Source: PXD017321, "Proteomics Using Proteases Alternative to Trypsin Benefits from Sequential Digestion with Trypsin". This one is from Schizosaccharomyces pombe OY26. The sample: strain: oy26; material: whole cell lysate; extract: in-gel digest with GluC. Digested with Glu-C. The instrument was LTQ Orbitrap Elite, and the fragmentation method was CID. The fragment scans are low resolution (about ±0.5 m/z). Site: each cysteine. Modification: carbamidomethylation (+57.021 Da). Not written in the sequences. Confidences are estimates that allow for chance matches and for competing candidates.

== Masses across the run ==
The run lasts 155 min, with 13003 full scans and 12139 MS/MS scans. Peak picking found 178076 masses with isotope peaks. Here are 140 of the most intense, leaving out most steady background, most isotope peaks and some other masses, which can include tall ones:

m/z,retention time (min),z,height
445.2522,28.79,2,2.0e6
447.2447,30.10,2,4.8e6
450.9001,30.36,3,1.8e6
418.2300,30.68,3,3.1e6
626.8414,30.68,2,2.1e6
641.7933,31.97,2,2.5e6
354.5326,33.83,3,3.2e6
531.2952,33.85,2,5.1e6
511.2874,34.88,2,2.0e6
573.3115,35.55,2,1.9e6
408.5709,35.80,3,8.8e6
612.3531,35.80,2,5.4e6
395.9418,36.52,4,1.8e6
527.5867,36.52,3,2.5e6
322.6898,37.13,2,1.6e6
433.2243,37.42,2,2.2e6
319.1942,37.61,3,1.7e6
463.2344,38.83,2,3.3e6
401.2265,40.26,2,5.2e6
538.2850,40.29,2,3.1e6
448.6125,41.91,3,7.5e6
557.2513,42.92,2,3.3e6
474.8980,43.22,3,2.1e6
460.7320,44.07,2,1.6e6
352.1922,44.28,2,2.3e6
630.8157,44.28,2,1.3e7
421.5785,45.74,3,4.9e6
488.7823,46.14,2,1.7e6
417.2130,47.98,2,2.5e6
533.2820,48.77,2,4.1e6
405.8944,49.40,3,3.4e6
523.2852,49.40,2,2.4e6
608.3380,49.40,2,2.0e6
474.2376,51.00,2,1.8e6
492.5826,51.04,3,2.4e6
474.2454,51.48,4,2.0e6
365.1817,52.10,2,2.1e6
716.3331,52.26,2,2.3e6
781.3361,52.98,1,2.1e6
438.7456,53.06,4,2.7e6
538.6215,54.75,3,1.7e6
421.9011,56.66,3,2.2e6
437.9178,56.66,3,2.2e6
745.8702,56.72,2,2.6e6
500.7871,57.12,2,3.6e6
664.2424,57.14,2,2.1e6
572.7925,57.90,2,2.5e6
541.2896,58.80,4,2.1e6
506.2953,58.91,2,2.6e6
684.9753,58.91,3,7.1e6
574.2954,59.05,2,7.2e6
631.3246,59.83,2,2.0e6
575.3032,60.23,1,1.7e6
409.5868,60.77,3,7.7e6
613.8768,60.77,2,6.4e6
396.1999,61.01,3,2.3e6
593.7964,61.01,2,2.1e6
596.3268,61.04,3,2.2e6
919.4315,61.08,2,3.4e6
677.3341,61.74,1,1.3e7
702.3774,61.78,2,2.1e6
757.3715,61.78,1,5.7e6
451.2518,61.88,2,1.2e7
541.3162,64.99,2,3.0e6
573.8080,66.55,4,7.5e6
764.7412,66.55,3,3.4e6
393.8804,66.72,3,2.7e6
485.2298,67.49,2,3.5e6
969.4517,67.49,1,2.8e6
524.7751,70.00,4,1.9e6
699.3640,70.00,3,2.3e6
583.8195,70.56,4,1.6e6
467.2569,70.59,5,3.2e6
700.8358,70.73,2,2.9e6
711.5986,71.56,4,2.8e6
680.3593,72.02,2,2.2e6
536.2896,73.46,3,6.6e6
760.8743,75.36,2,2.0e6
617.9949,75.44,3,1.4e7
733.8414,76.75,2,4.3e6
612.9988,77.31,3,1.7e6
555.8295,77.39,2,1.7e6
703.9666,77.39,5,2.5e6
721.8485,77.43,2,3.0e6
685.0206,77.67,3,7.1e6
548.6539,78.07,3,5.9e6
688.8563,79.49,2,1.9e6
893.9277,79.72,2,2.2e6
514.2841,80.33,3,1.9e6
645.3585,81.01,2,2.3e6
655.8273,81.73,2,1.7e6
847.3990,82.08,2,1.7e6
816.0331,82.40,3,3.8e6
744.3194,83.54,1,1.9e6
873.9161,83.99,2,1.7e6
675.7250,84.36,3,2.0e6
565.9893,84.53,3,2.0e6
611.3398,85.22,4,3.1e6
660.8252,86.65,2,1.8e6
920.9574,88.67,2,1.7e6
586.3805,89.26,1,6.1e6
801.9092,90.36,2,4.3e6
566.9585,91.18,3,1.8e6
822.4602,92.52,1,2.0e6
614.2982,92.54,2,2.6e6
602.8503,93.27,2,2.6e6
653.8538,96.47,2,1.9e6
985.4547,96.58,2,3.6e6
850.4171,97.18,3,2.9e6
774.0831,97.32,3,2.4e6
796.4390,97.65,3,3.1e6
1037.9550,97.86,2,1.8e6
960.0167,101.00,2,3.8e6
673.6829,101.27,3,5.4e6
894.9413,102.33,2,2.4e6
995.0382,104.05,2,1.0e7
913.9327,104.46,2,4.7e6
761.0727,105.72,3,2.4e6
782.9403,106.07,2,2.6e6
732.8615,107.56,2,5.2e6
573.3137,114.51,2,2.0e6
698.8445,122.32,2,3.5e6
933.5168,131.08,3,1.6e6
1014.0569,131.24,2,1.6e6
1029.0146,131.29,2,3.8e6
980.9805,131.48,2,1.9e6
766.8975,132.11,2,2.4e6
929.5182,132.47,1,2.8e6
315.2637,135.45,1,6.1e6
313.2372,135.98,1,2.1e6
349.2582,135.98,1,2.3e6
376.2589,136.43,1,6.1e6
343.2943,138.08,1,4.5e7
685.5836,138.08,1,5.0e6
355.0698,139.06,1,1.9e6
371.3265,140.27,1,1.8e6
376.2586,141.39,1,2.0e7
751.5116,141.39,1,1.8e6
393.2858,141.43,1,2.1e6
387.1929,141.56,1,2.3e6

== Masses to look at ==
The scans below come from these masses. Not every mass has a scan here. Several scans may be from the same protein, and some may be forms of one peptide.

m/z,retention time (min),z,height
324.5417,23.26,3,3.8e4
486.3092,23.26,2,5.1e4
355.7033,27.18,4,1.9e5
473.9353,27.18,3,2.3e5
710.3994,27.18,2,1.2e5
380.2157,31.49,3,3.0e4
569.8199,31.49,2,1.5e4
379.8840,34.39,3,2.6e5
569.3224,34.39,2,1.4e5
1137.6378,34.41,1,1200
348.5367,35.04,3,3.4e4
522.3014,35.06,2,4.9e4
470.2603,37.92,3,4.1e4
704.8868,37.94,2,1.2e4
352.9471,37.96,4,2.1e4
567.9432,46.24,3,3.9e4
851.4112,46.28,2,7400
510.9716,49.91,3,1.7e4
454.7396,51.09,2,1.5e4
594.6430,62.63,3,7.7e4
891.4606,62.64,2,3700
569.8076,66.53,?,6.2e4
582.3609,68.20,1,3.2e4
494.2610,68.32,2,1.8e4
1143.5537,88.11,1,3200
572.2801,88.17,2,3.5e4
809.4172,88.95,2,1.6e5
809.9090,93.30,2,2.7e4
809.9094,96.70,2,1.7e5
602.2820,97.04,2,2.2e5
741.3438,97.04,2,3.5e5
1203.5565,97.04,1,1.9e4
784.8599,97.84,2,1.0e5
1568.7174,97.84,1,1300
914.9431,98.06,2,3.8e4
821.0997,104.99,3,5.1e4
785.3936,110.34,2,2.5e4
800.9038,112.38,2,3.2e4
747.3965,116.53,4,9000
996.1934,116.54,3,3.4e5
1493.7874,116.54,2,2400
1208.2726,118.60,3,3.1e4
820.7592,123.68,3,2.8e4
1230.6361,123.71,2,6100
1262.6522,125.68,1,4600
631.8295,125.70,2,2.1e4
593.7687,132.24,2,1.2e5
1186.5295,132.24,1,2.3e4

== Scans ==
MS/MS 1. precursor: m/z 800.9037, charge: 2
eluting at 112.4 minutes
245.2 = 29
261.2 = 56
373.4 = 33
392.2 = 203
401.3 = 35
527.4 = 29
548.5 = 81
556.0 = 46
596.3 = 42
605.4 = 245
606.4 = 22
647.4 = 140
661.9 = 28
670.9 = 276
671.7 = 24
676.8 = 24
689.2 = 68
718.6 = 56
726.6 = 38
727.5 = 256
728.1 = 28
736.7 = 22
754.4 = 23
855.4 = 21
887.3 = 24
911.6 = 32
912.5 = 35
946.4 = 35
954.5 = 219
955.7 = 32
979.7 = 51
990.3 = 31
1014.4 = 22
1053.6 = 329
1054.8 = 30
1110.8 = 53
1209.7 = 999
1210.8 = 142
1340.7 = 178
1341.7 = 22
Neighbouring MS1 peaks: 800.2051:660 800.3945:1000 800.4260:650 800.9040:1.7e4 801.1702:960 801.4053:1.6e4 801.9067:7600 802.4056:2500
Assignments:
261.2,y2
392.2,y3
548.5,y5
647.4,y6
754.4,b7
954.5,b9
1053.6,b10
527.4,b10++
1110.8,b11
1209.7,b12
605.4,b12++
1340.7,b13
670.9,b13++
727.5,b14++
1210.8,b12 13C
1341.7,b13 13C
Candidate peptides:
1) (-17.03)-QIRNGDSSIVGVMIE, very high, 99%
Source protein: Phospho-2-dehydro-3-deoxyheptonate aldolase, tyrosine-inhibited (aro4, Q9UT09)

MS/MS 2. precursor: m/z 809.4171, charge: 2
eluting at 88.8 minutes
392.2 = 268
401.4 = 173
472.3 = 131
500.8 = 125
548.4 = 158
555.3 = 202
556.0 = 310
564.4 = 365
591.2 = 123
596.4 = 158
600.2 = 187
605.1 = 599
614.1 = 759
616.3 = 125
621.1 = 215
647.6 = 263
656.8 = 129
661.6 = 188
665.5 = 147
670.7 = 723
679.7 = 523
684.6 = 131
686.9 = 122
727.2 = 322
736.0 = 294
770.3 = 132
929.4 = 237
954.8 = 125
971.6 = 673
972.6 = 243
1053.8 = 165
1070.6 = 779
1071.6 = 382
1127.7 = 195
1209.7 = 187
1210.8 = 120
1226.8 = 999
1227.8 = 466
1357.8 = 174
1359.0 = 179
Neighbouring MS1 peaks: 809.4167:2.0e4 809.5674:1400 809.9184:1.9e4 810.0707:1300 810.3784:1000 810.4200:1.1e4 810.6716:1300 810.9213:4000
Relative to scan 1, this peptide measures about 17.03 Da heavier. Recurring here: that scan's y3, y5 and y6. Moved by the same mass, divided by the ion's charge: that scan's b9 to 971.6, b10 to 1070.6, b11 to 1127.7, b12 to 1226.8, b12++ to 614.1.
Assignments:
392.2,y3
548.4,y5
647.6,y6
684.6,b6
971.6,b9
1070.6,b10
1127.7,b11
564.4,b11++
1226.8,b12
614.1,b12++
1357.8,b13
679.7,b13++
736.0,b14++
1209.7,b12-NH3
972.6,b9 13C
1071.6,b10 13C
1210.8,b12-NH3 13C
1227.8,b12 13C
Candidate peptides:
1) QIRNGDSSIVGVMIE, very high, 99%
Source protein: Phospho-2-dehydro-3-deoxyheptonate aldolase, tyrosine-inhibited (aro4, Q9UT09)

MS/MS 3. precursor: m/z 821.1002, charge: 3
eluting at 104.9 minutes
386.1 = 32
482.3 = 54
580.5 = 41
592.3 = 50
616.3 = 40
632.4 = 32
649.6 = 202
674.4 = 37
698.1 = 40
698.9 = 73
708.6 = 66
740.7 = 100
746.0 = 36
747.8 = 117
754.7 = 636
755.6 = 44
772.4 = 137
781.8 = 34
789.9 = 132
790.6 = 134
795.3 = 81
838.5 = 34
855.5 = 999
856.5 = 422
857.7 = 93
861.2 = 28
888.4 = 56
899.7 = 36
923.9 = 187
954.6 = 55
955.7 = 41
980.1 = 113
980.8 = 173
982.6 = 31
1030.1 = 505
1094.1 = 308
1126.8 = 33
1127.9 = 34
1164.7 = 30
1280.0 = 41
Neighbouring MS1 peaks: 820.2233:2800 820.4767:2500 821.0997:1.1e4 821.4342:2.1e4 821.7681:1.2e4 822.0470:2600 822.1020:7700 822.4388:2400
Assignments:
616.3,y5
855.5,y8
954.6,y9
1164.7,y11
482.3,b8++
649.6,b11++
698.1,b12++
754.7,b13++
923.9,b17++
980.1,b18++
772.4,b21+++
386.1,y3-H2O
838.5,y8-NH3
795.3,b14-H2O++ or b14-NH3++
856.5,y8 13C
955.7,y9 13C
Candidate peptides:
1) HLDDNRVLGYNPLVPAALVQQE, high, 90%
Source protein: Phospho-2-dehydro-3-deoxyheptonate aldolase, tyrosine-inhibited (aro4, Q9UT09)

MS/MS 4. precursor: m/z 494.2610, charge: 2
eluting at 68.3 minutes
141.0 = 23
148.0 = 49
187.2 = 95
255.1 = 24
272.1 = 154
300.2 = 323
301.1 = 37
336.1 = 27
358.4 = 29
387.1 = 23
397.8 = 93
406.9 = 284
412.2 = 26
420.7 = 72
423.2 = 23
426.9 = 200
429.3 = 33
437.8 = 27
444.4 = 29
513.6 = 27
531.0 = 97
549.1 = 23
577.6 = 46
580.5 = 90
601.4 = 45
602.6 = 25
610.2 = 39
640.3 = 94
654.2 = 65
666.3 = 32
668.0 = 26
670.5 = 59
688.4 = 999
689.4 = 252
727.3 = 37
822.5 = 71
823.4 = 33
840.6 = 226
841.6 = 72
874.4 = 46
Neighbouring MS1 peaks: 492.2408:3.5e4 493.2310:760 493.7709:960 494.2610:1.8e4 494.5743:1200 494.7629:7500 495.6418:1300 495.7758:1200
Assignments:
148.0,y1
601.4,y5
688.4,y6
874.4,y7
437.8,y7++
300.2,b2
387.1,b3
727.3,b6
840.6,b7
822.5,b7-H2O
272.1,a2
689.4,y6 13C
841.6,b7 13C
Candidate peptides:
1) LWSKDPIE, very high, 99%
Source protein: Ubiquitin-conjugating enzyme E2-20 kDa (ubc11, O00103)

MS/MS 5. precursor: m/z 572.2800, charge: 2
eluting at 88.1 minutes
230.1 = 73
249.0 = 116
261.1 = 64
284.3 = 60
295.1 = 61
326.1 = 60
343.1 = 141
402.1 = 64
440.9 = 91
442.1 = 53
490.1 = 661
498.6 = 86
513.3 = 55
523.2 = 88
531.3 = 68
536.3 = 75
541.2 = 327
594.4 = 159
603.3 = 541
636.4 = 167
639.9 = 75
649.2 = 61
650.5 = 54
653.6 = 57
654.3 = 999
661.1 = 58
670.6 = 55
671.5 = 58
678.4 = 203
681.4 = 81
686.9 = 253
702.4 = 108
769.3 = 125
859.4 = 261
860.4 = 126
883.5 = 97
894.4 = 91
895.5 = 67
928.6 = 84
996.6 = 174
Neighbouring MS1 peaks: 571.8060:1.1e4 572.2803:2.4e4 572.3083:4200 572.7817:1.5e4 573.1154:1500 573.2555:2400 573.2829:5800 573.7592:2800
Assignments:
261.1,y2
490.1,y4
603.3,y5
702.4,y6
928.6,y8
541.2,b5
654.3,b6
769.3,b7
883.5,b8
996.6,b9
295.1,b3-H2O
523.2,b5-H2O
636.4,b6-H2O
513.3,a5
Candidate peptides:
1) SQPEVLDNLE, very high, 99%
Source protein: Heat shock protein 104 (hsp104, O94641)

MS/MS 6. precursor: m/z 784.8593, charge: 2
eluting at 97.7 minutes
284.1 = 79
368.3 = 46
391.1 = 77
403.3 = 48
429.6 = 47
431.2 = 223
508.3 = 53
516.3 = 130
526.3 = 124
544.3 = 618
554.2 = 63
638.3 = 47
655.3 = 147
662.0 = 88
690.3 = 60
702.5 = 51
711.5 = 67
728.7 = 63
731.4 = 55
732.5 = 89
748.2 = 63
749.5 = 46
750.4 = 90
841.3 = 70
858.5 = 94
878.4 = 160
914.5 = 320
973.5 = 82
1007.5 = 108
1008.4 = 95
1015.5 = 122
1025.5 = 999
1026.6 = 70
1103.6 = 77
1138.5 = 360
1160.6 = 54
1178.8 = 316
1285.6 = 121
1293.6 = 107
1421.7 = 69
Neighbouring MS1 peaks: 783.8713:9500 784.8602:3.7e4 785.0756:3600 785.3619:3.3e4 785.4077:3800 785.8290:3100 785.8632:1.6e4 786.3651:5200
Assignments:
391.1,y3
554.2,y4
655.3,y5
841.3,y7
1025.5,y9
1138.5,y10
1285.6,y11
284.1,b3
431.2,b4
544.3,b5
914.5,b9
1015.5,b10
1178.8,b11
1293.6,b12
1421.7,b13
638.3,y5-NH3
1007.5,y9-H2O
526.3,b5-H2O
1160.6,b11-H2O
403.3,a4
516.3,a5
1026.6,y9 13C
Candidate peptides:
1) SPVFLPSGETYDQE, very high, 99%
Source protein: Phospho-2-dehydro-3-deoxyheptonate aldolase, tyrosine-inhibited (aro4, Q9UT09)

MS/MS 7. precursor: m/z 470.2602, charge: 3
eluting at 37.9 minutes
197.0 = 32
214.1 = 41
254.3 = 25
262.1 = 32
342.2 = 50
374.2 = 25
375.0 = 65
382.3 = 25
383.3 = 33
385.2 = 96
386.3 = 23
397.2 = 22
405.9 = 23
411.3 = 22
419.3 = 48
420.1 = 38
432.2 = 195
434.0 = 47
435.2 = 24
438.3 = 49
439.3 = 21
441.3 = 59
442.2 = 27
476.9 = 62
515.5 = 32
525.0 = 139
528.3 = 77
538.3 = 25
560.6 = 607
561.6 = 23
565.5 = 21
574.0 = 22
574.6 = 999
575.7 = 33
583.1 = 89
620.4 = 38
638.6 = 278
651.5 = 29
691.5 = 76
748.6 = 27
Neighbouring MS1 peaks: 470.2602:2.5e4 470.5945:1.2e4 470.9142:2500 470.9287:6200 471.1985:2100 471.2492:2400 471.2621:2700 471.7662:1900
Assignments:
262.1,y2
441.3,y8++
476.9,y9++
214.1,b2
342.2,b3
528.3,b5
525.0,b10++
574.6,b11++
638.6,b12++
432.2,y8-H2O++
Candidate peptides:
1) GRQDAPIRPGVKD, very high, 99%
Source protein: Phospho-2-dehydro-3-deoxyheptonate aldolase, tyrosine-inhibited (aro4, Q9UT09)

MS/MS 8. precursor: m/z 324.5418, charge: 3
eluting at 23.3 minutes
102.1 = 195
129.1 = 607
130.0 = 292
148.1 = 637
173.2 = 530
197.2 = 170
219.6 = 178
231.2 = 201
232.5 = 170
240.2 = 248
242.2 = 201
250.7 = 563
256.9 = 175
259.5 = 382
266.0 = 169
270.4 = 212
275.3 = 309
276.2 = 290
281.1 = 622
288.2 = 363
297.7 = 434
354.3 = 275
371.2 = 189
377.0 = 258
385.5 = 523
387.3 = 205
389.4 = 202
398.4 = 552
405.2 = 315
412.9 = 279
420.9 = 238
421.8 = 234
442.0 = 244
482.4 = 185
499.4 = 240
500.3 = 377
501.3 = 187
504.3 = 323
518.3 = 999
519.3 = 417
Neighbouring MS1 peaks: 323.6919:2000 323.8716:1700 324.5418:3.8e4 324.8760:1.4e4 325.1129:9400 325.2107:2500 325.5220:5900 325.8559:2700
Assignments:
148.1,y1
398.4,b3
412.9,b7++
129.1,a1
242.2,a2
Candidate peptides:
1) RLKAARKE, high, 90%
Source protein: Heat shock protein 104 (hsp104, O94641)

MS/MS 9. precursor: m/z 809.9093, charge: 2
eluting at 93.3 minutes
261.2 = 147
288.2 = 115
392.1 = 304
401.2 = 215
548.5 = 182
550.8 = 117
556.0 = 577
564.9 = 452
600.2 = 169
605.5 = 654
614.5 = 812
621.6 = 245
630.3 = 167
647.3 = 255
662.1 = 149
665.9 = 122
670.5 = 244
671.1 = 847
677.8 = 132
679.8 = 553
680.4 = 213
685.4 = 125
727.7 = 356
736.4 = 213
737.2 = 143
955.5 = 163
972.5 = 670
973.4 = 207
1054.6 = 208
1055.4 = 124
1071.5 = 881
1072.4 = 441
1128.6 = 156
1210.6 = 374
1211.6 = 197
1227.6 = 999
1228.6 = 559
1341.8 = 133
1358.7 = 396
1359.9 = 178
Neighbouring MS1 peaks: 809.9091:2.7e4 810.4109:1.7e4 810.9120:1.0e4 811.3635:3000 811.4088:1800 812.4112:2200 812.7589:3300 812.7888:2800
Compared with scan 2, this peptide measures about 0.98 Da heavier. Recurring here: scan 2's b11++, b12++, b13++, b14++, y3 and y6.
Assignments:
261.2,y2
392.1,y3
647.3,y6
685.4,b6
972.5,b9
1071.5,b10
1128.6,b11
564.9,b11++
1227.6,b12
614.5,b12++
1358.7,b13
679.8,b13++
736.4,b14++
630.3,y6-NH3
1210.6,b12-NH3
973.4,b9 13C
1072.4,b10 13C
1211.6,b12-NH3 13C
1228.6,b12 13C
1359.9,b13 13C
Candidate peptides:
1) QIRN(+0.98)GDSSIVGVMIE, very high, 98%
Source protein: Phospho-2-dehydro-3-deoxyheptonate aldolase, tyrosine-inhibited (aro4, Q9UT09)

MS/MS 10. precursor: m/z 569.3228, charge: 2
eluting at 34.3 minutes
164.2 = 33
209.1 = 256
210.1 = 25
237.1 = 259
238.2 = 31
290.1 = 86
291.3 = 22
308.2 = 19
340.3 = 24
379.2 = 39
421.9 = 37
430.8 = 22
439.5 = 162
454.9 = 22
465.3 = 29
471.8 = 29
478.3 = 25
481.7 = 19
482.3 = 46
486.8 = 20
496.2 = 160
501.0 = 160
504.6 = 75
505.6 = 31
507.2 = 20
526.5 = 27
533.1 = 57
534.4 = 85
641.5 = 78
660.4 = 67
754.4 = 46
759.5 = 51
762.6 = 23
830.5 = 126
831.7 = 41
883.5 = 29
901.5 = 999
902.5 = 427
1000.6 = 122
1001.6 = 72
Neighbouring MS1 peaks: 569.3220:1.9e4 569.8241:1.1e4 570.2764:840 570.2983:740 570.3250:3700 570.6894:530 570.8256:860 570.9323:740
Assignments:
660.4,y5
759.5,y6
830.5,y7
901.5,y8
1000.6,y9
501.0,y9++
237.1,b2
308.2,b3
379.2,b4
478.3,b5
762.6,b7
439.5,b8++
496.2,b9++
883.5,y8-H2O
290.1,b3-H2O
209.1,a2
831.7,y7 13C
902.5,y8 13C
1001.6,y9 13C
Candidate peptides:
1) HVAAVRKDLE, very high, 99%
Source protein: Phospho-2-dehydro-3-deoxyheptonate aldolase, tyrosine-inhibited (aro4, Q9UT09)

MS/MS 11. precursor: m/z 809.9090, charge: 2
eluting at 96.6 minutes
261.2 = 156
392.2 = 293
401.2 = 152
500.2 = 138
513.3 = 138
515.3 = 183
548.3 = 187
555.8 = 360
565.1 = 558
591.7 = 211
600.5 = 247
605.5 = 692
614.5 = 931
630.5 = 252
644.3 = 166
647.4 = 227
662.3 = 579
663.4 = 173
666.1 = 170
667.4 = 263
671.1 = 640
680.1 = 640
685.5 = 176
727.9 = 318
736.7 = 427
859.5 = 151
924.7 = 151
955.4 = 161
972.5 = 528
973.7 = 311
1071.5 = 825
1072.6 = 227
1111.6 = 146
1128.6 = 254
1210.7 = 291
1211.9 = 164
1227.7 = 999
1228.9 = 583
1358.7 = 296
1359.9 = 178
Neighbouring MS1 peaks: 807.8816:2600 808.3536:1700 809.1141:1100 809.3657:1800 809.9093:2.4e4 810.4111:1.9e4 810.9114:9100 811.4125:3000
Same precursor as scan 9, but 3 min later. Shared peaks include that scan's b12, b12++, b13, b13++, b14++, y2, y3 and y6.
Assignments:
261.2,y2
392.2,y3
548.3,y5
647.4,y6
513.3,b4
685.5,b6
859.5,b8
972.5,b9
1071.5,b10
1128.6,b11
1227.7,b12
614.5,b12++
1358.7,b13
680.1,b13++
736.7,b14++
667.4,b6-H2O
955.4,b9-NH3
1111.6,b11-NH3
1210.7,b12-NH3
973.7,b9 13C
1072.6,b10 13C
1228.9,b12 13C
Candidate peptides:
1) QIRN(+0.98)GDSSIVGVMIE, high, 95%
Source protein: Phospho-2-dehydro-3-deoxyheptonate aldolase, tyrosine-inhibited (aro4, Q9UT09)

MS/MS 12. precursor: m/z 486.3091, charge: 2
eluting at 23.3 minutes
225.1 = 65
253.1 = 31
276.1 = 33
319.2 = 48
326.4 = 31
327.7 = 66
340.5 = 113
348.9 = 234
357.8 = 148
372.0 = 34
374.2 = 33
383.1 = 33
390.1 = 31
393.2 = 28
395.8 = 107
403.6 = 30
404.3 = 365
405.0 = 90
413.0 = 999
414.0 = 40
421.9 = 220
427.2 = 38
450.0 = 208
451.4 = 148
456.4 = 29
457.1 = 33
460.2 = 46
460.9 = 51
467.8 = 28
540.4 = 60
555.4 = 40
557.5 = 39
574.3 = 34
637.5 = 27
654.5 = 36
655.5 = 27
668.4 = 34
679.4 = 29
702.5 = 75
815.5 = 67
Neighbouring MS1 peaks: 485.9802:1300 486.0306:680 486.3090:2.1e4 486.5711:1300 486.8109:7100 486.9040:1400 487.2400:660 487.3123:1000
Assignments:
276.1,y2
574.3,y5
702.5,y6
815.5,y7
540.4,b5
348.9,b6++
413.0,b7++
253.1,b2-NH3
451.4,b4-H2O
679.4,b6-NH3
Candidate peptides:
1) RLKAARKE, very high, 99%
Source protein: Heat shock protein 104 (hsp104, O94641)

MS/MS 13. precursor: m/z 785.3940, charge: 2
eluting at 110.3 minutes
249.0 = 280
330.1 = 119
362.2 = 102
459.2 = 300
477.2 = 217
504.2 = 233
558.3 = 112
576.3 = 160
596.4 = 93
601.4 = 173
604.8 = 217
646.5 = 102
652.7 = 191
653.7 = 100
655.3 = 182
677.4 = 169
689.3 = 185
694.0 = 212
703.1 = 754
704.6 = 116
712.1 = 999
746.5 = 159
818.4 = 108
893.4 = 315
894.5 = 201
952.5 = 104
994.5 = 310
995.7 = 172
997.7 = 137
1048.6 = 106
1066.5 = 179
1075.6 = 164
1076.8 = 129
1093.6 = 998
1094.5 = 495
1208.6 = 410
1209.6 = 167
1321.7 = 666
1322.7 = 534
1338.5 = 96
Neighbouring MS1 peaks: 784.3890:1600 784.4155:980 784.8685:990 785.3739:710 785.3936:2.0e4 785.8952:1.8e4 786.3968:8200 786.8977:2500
Assignments:
249.0,y2
362.2,y3
477.2,y4
576.3,y5
677.4,y6
952.5,y8
1066.5,y9
504.2,b5
746.5,b7
893.4,b8
994.5,b9
1093.6,b10
1208.6,b11
604.8,b11++
1321.7,b12
712.1,b13++
459.2,y4-H2O
558.3,y5-H2O
1048.6,y9-H2O
1075.6,b10-H2O
894.5,b8 13C
995.7,b9 13C
1094.5,b10 13C
1209.6,b11 13C
1322.7,b12 13C
Candidate peptides:
1) GFDALNKFTVDLTE, very high, 99%
Source protein: Heat shock protein 104 (hsp104, O94641)

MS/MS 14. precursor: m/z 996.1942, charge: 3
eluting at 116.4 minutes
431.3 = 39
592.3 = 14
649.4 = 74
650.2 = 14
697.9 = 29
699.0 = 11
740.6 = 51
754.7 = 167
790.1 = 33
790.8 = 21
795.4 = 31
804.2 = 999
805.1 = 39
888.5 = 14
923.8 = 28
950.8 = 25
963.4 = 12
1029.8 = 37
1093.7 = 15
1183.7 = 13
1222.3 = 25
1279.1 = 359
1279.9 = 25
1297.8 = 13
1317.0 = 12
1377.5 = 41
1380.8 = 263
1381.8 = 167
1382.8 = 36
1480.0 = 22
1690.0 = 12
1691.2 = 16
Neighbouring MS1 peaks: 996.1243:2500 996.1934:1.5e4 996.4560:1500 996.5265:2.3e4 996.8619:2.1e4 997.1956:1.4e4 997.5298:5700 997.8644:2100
Compared with scan 3, this peptide measures about 525.28 Da heavier. Shared peaks include that scan's b11++, b12++, b13++ and b17++. Moved by the same mass: scan 3's y8 to 1380.8 (y13 here), y9 to 1480.0 (y14 here), y11 to 1690.0 (y16 here).
Assignments:
431.3,y4
1380.8,y13
1480.0,y14
1690.0,y16
1183.7,b10
649.4,b11++
697.9,b12++
754.7,b13++
804.2,b14++
923.8,b17++
1029.8,b19++
1222.3,b22++
1279.1,b23++
1381.8,y13 13C
Candidate peptides:
1) HLDDNRVLGYNPLVPAALVQQEIPVSE, high, 90%
Source protein: Phospho-2-dehydro-3-deoxyheptonate aldolase, tyrosine-inhibited (aro4, Q9UT09)

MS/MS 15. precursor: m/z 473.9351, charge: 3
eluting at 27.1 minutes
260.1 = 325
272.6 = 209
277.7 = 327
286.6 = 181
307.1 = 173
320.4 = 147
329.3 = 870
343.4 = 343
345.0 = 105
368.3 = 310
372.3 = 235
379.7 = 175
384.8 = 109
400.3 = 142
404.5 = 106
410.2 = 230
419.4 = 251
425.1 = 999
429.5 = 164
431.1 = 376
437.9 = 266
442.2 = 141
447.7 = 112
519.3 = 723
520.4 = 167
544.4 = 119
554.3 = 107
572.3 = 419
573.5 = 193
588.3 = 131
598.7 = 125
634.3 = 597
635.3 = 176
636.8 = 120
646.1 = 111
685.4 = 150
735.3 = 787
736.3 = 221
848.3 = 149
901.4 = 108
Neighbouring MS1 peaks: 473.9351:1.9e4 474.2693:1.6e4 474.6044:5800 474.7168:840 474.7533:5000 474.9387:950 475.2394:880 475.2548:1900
Assignments:
519.3,y4
260.1,y4++
634.3,y5
735.3,y6
368.3,y6++
848.3,y7
572.3,b5
286.6,b5++
685.4,b6
343.4,b6++
901.4,b8
636.8,b11++
554.3,b5-H2O
384.8,b7-H2O++
442.2,b8-H2O++
425.1,y7++ or b11+++
520.4,y4 13C
573.5,b5 13C
635.3,y5 13C
736.3,y6 13C
Candidate peptides:
1) TSRKVITDSRKE, very high, 99%
Source protein: Phospho-2-dehydro-3-deoxyheptonate aldolase, tyrosine-inhibited (aro4, Q9UT09)

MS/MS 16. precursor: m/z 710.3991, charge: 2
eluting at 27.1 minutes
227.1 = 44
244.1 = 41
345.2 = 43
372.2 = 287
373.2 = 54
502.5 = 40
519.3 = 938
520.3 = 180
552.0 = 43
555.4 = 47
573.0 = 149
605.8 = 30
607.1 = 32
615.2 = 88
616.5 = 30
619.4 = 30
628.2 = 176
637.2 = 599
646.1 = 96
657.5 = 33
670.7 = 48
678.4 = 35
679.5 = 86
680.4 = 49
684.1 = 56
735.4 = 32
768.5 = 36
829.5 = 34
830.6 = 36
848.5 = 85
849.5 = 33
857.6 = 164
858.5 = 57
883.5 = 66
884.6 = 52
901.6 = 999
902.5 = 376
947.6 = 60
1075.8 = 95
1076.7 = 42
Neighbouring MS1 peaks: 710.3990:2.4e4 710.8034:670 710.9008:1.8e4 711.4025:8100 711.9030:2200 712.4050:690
Same neutral mass as scan 15, in a different charge state and at about the same time. Shared peaks include that scan's b8, b11++, y4, y6 and y7.
Assignments:
519.3,y4
735.4,y6
848.5,y7
947.6,y8
1075.8,y9
345.2,b3
901.6,b8
573.0,b10++
637.2,b11++
830.6,y7-H2O
555.4,b5-NH3
768.5,b7-H2O
883.5,b8-H2O
657.5,a6
520.3,y4 13C
849.5,y7 13C
902.5,b8 13C
1076.7,y9 13C
Candidate peptides:
1) TSRKVITDSRKE, very high, 99%
Source protein: Phospho-2-dehydro-3-deoxyheptonate aldolase, tyrosine-inhibited (aro4, Q9UT09)

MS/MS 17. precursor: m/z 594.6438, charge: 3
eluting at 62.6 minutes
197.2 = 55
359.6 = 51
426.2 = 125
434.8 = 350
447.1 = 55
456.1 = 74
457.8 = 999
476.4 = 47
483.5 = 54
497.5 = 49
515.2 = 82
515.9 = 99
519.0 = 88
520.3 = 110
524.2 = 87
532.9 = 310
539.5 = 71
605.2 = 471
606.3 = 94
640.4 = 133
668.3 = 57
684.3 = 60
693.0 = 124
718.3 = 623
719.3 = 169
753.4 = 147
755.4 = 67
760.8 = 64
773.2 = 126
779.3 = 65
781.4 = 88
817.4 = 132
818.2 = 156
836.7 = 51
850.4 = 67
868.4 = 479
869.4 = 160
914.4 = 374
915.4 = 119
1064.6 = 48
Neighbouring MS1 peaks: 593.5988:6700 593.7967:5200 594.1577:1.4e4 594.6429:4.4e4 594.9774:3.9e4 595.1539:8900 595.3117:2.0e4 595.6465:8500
Assignments:
605.2,y5
718.3,y6
359.6,y6++
817.4,y7
914.4,y8
457.8,y8++
515.2,y9++
640.4,b6
753.4,b7
868.4,b8
434.8,b8++
483.5,b9++
1064.6,b10
532.9,b10++
760.8,b14++
818.2,b15++
850.4,b8-H2O
426.2,b8-NH3++ or b8-H2O++
524.2,b10-H2O++ or b10-NH3++
606.3,y5 13C
719.3,y6 13C
869.4,b8 13C
915.4,y8 13C
Candidate peptides:
1) LARNGQLDPVIGREDE, very high, 99%
Source protein: Heat shock protein 104 (hsp104, O94641)

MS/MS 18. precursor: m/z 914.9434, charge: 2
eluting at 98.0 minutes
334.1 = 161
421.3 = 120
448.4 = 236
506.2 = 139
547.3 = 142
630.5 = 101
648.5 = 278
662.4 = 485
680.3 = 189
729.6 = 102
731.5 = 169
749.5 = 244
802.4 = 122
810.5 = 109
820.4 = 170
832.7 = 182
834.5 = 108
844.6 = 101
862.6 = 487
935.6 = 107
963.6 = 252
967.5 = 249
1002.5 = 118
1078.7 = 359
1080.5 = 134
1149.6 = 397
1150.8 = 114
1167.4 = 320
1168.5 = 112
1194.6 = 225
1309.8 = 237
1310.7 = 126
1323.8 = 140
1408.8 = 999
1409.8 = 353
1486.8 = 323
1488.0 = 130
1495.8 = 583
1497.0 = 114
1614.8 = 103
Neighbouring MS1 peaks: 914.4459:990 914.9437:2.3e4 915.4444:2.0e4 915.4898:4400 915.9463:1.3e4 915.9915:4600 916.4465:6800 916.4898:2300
Assignments:
334.1,y2
421.3,y3
680.3,y5
967.5,y8
1080.5,y9
1167.4,y10
1323.8,y12
1486.8,y13
1614.8,y14
662.4,b6
749.5,b7
862.6,b8
963.6,b9
1078.7,b10
1149.6,b11
1309.8,b12
1408.8,b13
1495.8,b14
731.5,b7-H2O
844.6,b8-H2O
935.6,a9
1168.5,y10 13C
1310.7,b12 13C
1409.8,b13 13C
Candidate peptides:
1) TLKYGVSITDACVSWE, very high, 99%
Source protein: Phospho-2-dehydro-3-deoxyheptonate aldolase, tyrosine-inhibited (aro4, Q9UT09)

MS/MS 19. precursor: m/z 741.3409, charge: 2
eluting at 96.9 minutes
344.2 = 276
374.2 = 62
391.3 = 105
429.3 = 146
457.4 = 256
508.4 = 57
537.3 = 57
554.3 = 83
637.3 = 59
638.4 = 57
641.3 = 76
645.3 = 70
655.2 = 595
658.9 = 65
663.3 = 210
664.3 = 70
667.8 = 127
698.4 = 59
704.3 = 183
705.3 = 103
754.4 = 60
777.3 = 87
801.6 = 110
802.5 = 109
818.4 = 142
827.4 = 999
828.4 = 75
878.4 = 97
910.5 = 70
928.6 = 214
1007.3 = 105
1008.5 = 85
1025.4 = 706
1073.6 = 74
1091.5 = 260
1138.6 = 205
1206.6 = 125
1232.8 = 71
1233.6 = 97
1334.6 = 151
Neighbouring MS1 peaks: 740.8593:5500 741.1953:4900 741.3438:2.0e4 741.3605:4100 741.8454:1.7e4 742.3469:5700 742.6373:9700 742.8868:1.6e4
Against scan 6, the neutral mass is about 87.04 Da lighter. Shared peaks include scan 6's y3, y5, y9 and y10. Shifted by that mass: scan 6's b4 to 344.2 (b3 here), b5 to 457.4 (b4 here), b9 to 827.4 (b8 here), b11 to 1091.5 (b10 here), b12 to 1206.6 (b11 here).
Assignments:
391.3,y3
655.2,y5
1025.4,y9
1138.6,y10
344.2,b3
457.4,b4
641.3,b6
698.4,b7
827.4,b8
1091.5,b10
1206.6,b11
1334.6,b12
374.2,y3-NH3
637.3,y5-H2O
1007.3,y9-H2O
1073.6,b10-H2O
429.3,a4
554.3,b5 or y4
928.6,b9 or y8
828.4,b8 13C
Candidate peptides:
1) PVFLPSGETYDQE, very high, 99%
Source protein: Phospho-2-dehydro-3-deoxyheptonate aldolase, tyrosine-inhibited (aro4, Q9UT09)

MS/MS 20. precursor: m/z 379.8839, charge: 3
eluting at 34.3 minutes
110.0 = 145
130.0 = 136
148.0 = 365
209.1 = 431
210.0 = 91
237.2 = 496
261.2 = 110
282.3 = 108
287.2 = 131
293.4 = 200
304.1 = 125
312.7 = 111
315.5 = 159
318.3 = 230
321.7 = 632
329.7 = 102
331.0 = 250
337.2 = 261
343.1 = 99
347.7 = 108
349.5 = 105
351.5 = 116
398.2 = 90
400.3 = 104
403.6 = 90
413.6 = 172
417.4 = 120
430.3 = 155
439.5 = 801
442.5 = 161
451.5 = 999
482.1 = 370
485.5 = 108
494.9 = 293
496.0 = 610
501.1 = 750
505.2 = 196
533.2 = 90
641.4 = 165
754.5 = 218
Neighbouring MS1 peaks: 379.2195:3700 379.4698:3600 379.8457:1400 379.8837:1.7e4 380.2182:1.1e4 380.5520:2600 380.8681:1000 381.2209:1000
Same neutral mass as scan 10, at another charge and at about the same time. Recurring here: scan 10's b2, b8++, b9++ and y9++.
Assignments:
148.0,y1
261.2,y2
451.5,y8++
501.1,y9++
237.2,b2
439.5,b8++
293.4,b8+++
496.0,b9++
130.0,y1-H2O
430.3,b8-H2O++
209.1,a2
331.0,y5++ or b9+++
110.0,immonium H
Candidate peptides:
1) HVAAVRKDLE, very high, 98%
Source protein: Phospho-2-dehydro-3-deoxyheptonate aldolase, tyrosine-inhibited (aro4, Q9UT09)

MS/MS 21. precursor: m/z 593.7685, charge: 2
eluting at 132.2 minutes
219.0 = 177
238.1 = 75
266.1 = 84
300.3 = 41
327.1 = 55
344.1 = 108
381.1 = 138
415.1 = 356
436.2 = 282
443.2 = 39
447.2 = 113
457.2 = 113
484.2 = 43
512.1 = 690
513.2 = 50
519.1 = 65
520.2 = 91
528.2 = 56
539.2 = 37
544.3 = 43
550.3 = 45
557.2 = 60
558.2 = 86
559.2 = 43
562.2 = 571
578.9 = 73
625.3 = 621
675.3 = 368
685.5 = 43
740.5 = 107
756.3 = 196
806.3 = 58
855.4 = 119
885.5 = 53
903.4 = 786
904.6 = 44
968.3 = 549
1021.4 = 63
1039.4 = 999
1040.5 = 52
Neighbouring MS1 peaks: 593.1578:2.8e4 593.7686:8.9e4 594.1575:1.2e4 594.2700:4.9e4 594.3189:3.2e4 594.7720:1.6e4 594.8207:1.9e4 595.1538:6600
Assignments:
219.0,y2
447.2,y4
562.2,y5
675.3,y6
806.3,y7
903.4,y8
381.1,b4
512.1,b5
625.3,b6
740.5,b7
855.4,b8
968.3,b9
1039.4,b10
544.3,y5-H2O
885.5,y8-H2O
266.1,b3-H2O
1021.4,b10-H2O
484.2,a5
513.2,b5 13C
1040.5,b10 13C
Candidate peptides:
1) (-17.03)-QTAPMLDDLAE, very high, 99%
Source protein: Phospho-2-dehydro-3-deoxyheptonate aldolase, tyrosine-inhibited (aro4, Q9UT09)

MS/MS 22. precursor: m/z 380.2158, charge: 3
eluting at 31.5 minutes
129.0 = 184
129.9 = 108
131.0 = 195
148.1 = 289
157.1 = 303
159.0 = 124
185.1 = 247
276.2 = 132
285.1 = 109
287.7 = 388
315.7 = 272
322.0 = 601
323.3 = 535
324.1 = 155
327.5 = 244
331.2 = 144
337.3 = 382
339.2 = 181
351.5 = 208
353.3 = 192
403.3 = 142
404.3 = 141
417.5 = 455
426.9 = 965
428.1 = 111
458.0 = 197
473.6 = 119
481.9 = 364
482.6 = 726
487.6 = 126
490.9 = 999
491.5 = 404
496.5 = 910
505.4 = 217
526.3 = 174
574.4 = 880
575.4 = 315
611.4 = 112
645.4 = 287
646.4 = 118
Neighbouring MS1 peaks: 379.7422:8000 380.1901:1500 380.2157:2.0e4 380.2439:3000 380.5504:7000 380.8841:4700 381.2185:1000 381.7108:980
Assignments:
148.1,y1
285.1,y2
426.9,y7++
490.9,y8++
526.3,y9++
351.5,y9+++
159.0,b2
428.1,b8++
496.5,b9++
131.0,a2
Candidate peptides:
1) SAKLLRNAHE, very high, 99%
Source protein: Heat shock protein 104 (hsp104, O94641)

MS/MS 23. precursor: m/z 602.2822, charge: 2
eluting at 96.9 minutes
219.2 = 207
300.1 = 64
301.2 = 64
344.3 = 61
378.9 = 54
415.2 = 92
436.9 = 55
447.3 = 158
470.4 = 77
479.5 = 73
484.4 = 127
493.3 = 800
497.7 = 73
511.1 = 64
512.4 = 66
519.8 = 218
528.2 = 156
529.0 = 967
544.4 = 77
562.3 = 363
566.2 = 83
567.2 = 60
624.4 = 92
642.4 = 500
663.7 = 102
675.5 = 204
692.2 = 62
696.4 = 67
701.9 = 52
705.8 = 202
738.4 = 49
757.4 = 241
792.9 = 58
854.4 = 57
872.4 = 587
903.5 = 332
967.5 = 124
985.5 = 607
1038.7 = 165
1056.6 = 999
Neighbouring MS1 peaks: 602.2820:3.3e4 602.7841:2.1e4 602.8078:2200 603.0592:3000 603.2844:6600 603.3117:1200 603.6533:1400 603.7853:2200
Relative to scan 21, the neutral mass is about 17.03 Da heavier. The peaks in common include scan 21's y2, y4, y5, y6 and y8. Shifted by that mass: that scan's b6 to 642.4, b7 to 757.4, b8 to 872.4, b9 to 985.5, b10 to 1056.6.
Assignments:
219.2,y2
447.3,y4
562.3,y5
675.5,y6
903.5,y8
301.2,b3
642.4,b6
757.4,b7
872.4,b8
985.5,b9
1056.6,b10
544.4,y5-H2O
512.4,b5-NH3
624.4,b6-H2O
854.4,b8-H2O
967.5,b9-H2O
1038.7,b10-H2O
Candidate peptides:
1) QTAPMLDDLAE, very high, 99%
Source protein: Phospho-2-dehydro-3-deoxyheptonate aldolase, tyrosine-inhibited (aro4, Q9UT09)

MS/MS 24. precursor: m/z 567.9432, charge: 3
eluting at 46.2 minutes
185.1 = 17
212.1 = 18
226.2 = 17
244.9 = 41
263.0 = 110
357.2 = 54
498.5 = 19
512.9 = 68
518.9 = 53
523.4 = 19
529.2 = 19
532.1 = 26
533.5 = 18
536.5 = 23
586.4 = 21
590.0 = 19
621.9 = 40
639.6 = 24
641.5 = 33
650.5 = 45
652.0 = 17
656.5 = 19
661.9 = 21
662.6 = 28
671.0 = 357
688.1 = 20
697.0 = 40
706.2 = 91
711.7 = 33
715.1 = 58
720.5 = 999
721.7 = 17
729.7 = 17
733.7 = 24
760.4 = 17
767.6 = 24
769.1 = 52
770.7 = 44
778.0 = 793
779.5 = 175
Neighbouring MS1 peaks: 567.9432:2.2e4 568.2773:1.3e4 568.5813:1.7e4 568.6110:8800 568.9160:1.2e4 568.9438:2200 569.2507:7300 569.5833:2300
Assignments:
263.0,y2
586.4,y10++
650.5,y11++
715.1,y12++
779.5,y13++
536.5,b9++
671.0,b12++
720.5,b13++
778.0,b14++
661.9,b12-H2O++
706.2,y12-H2O++ or y12-NH3++
Candidate peptides:
1) GSEEQNNRRGLVVDE, very high, 99%
Source protein: Probable NADH-ubiquinone oxidoreductase C3A11.07, mitochondrial (SPAC3A11.07, O14121)

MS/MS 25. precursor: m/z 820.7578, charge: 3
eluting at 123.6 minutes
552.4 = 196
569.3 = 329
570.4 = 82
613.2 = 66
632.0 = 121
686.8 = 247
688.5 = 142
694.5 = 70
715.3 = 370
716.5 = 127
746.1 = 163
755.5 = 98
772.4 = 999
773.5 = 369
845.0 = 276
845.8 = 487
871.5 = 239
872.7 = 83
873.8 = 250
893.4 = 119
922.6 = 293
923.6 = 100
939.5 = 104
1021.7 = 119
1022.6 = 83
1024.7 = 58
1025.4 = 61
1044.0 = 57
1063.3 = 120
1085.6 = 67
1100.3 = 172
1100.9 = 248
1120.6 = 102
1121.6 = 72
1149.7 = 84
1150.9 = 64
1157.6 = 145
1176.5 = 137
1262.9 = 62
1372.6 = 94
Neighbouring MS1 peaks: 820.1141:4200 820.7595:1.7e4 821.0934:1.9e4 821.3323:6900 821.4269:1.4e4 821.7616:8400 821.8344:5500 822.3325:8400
Assignments:
715.3,y6
772.4,y7
871.5,y8
1085.6,y10
569.3,b6
939.5,b10
1149.7,b12
1262.9,b13
632.0,b13++
688.5,b14++
746.1,b15++
845.0,b17++
873.8,b18++
1044.0,b21++
1100.3,b22++
1157.6,b23++
552.4,b6-NH3
570.4,b6 13C
716.5,y6 13C
773.5,y7 13C
1150.9,b12 13C
Candidate peptides:
1) AIANAQPGSEPLLIDVVGPDQINE, high, 90%
Source protein: Heat shock protein 104 (hsp104, O94641)

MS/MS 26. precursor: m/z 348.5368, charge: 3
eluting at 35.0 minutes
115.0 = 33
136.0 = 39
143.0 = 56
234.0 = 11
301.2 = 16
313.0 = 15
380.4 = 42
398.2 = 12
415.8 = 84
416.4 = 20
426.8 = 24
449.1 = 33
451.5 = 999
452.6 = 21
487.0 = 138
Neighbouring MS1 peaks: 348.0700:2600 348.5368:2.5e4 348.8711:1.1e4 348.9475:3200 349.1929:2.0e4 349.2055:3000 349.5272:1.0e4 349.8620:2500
Assignments:
380.4,y6++
415.8,y7++
451.5,y8++
487.0,y9++
143.0,b2
449.1,b9++
115.0,a2
Candidate peptides:
1) AAAAVRVTRE, very high, 99%
Source protein: Heat shock protein 104 (hsp104, O94641)

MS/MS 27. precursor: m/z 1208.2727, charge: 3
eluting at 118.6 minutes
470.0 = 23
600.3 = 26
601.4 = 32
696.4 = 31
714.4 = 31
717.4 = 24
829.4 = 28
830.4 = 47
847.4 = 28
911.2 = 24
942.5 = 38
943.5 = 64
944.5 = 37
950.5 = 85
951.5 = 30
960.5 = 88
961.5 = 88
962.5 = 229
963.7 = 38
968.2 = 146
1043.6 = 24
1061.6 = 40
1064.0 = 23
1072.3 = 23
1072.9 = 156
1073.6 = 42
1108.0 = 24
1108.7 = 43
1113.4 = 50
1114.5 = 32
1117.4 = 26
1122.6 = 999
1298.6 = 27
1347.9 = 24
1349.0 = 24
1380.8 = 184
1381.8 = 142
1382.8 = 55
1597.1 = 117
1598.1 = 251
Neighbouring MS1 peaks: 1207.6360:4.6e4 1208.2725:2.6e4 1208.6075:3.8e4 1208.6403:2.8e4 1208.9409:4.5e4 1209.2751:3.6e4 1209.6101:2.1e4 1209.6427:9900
Relative to scan 14, the neutral mass is about 636.24 Da heavier. Recurring here: that scan's y13. Moved by the same mass, divided by the ion's charge: scan 14's b13++ to 1072.9 (b18++ here), b19++ to 1347.9 (b24++ here), b23++ to 1597.1 (b28++ here).
Assignments:
1380.8,y13
1117.4,b9
1072.9,b18++
1347.9,b24++
1597.1,b28++
1381.8,y13 13C
Candidate peptides:
1) TYDQEHLDDNRVLGYNPLVPAALVQQEIPVSE, low, 60%
Source protein: Phospho-2-dehydro-3-deoxyheptonate aldolase, tyrosine-inhibited (aro4, Q9UT09), if the peptide is right

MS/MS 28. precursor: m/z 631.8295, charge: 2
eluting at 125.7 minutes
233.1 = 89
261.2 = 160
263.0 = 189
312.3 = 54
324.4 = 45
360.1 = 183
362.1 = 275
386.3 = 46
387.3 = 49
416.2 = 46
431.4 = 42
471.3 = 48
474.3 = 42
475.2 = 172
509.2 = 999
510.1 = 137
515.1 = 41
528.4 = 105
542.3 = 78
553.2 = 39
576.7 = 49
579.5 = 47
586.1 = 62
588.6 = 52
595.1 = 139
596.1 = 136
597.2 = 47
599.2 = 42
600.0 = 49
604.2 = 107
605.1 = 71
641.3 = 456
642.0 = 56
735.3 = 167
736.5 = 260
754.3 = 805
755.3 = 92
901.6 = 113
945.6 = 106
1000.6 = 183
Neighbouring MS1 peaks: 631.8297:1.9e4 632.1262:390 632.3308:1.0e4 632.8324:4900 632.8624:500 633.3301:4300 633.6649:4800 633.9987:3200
Assignments:
263.0,y2
362.1,y3
509.2,y4
735.3,y6
945.6,y8
528.4,b5
641.3,b6
754.3,b7
901.6,b8
1000.6,b9
604.2,y5-H2O
736.5,b7-H2O
387.3,a4
510.1,y4 13C
755.3,b7 13C
Candidate peptides:
1) SETPIILFVDE, very high, 99%
Source protein: Heat shock protein 104 (hsp104, O94641)

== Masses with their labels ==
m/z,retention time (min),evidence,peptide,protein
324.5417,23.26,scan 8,RLKAARKE,hsp104
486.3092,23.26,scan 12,RLKAARKE,hsp104
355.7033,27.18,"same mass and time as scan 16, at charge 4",TSRKVITDSRKE,aro4
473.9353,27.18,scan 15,TSRKVITDSRKE,aro4
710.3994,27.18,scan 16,TSRKVITDSRKE,aro4
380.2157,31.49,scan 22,SAKLLRNAHE,hsp104
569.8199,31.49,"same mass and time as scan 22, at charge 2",SAKLLRNAHE,hsp104
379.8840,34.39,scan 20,HVAAVRKDLE,aro4
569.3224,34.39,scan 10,HVAAVRKDLE,aro4
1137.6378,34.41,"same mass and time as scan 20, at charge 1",HVAAVRKDLE,aro4
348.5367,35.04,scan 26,AAAAVRVTRE,hsp104
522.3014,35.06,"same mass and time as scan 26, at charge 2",AAAAVRVTRE,hsp104
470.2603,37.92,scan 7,GRQDAPIRPGVKD,aro4
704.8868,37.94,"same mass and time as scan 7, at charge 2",GRQDAPIRPGVKD,aro4
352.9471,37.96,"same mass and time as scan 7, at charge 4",GRQDAPIRPGVKD,aro4
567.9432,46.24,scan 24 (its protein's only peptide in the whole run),GSEEQNNRRGLVVDE,SPAC3A11.07 (rests on one peptide)
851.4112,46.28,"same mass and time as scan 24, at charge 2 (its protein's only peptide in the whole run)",GSEEQNNRRGLVVDE,SPAC3A11.07 (rests on one peptide)
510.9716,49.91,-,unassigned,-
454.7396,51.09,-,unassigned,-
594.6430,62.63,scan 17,LARNGQLDPVIGREDE,hsp104
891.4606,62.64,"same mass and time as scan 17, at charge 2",LARNGQLDPVIGREDE,hsp104
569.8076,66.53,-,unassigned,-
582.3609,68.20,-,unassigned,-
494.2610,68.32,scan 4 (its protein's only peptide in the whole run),LWSKDPIE,ubc11 (rests on one peptide)
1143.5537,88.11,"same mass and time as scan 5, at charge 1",SQPEVLDNLE,hsp104
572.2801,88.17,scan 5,SQPEVLDNLE,hsp104
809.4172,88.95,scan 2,QIRNGDSSIVGVMIE,aro4
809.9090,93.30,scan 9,QIRN(+0.98)GDSSIVGVMIE,aro4
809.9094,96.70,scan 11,QIRN(+0.98)GDSSIVGVMIE,aro4
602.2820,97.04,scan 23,QTAPMLDDLAE,aro4
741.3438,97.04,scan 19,PVFLPSGETYDQE,aro4
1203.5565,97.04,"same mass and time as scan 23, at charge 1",QTAPMLDDLAE,aro4
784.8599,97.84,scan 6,SPVFLPSGETYDQE,aro4
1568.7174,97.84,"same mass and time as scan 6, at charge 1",SPVFLPSGETYDQE,aro4
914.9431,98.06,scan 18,TLKYGVSITDACVSWE,aro4
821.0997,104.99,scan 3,HLDDNRVLGYNPLVPAALVQQE,aro4
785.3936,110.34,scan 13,GFDALNKFTVDLTE,hsp104
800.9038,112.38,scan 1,(-17.03)-QIRNGDSSIVGVMIE,aro4
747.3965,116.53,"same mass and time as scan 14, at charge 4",HLDDNRVLGYNPLVPAALVQQEIPVSE,aro4
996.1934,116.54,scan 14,HLDDNRVLGYNPLVPAALVQQEIPVSE,aro4
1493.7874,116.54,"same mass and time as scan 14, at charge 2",HLDDNRVLGYNPLVPAALVQQEIPVSE,aro4
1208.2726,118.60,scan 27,TYDQEHLDDNRVLGYNPLVPAALVQQEIPVSE (uncertain),"aro4, if the peptide is right"
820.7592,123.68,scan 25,AIANAQPGSEPLLIDVVGPDQINE,hsp104
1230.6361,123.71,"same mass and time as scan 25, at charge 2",AIANAQPGSEPLLIDVVGPDQINE,hsp104
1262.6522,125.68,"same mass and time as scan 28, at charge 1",SETPIILFVDE,hsp104
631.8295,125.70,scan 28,SETPIILFVDE,hsp104
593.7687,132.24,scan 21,(-17.03)-QTAPMLDDLAE,aro4
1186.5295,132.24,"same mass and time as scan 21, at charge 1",(-17.03)-QTAPMLDDLAE,aro4

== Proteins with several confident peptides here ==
- Scans 1, 2, 3, 6, 7, 9, 10, 11, 14, 15, 16, 18, 19, 20, 21 and 23: 10 peptides of Phospho-2-dehydro-3-deoxyheptonate aldolase, tyrosine-inhibited (aro4, Q9UT09). These scans cover residues 2-54, 258-267, 301-315 and 321-360 of its 372 residues. Scan 27 may belong here too.
- Scans 5, 8, 12, 13, 17, 22, 25, 26 and 28: 8 peptides of Heat shock protein 104 (hsp104, O94641). These scans cover residues 91-100, 160-189, 272-282, 401-420, 444-451 and 531-554 of its 905 residues.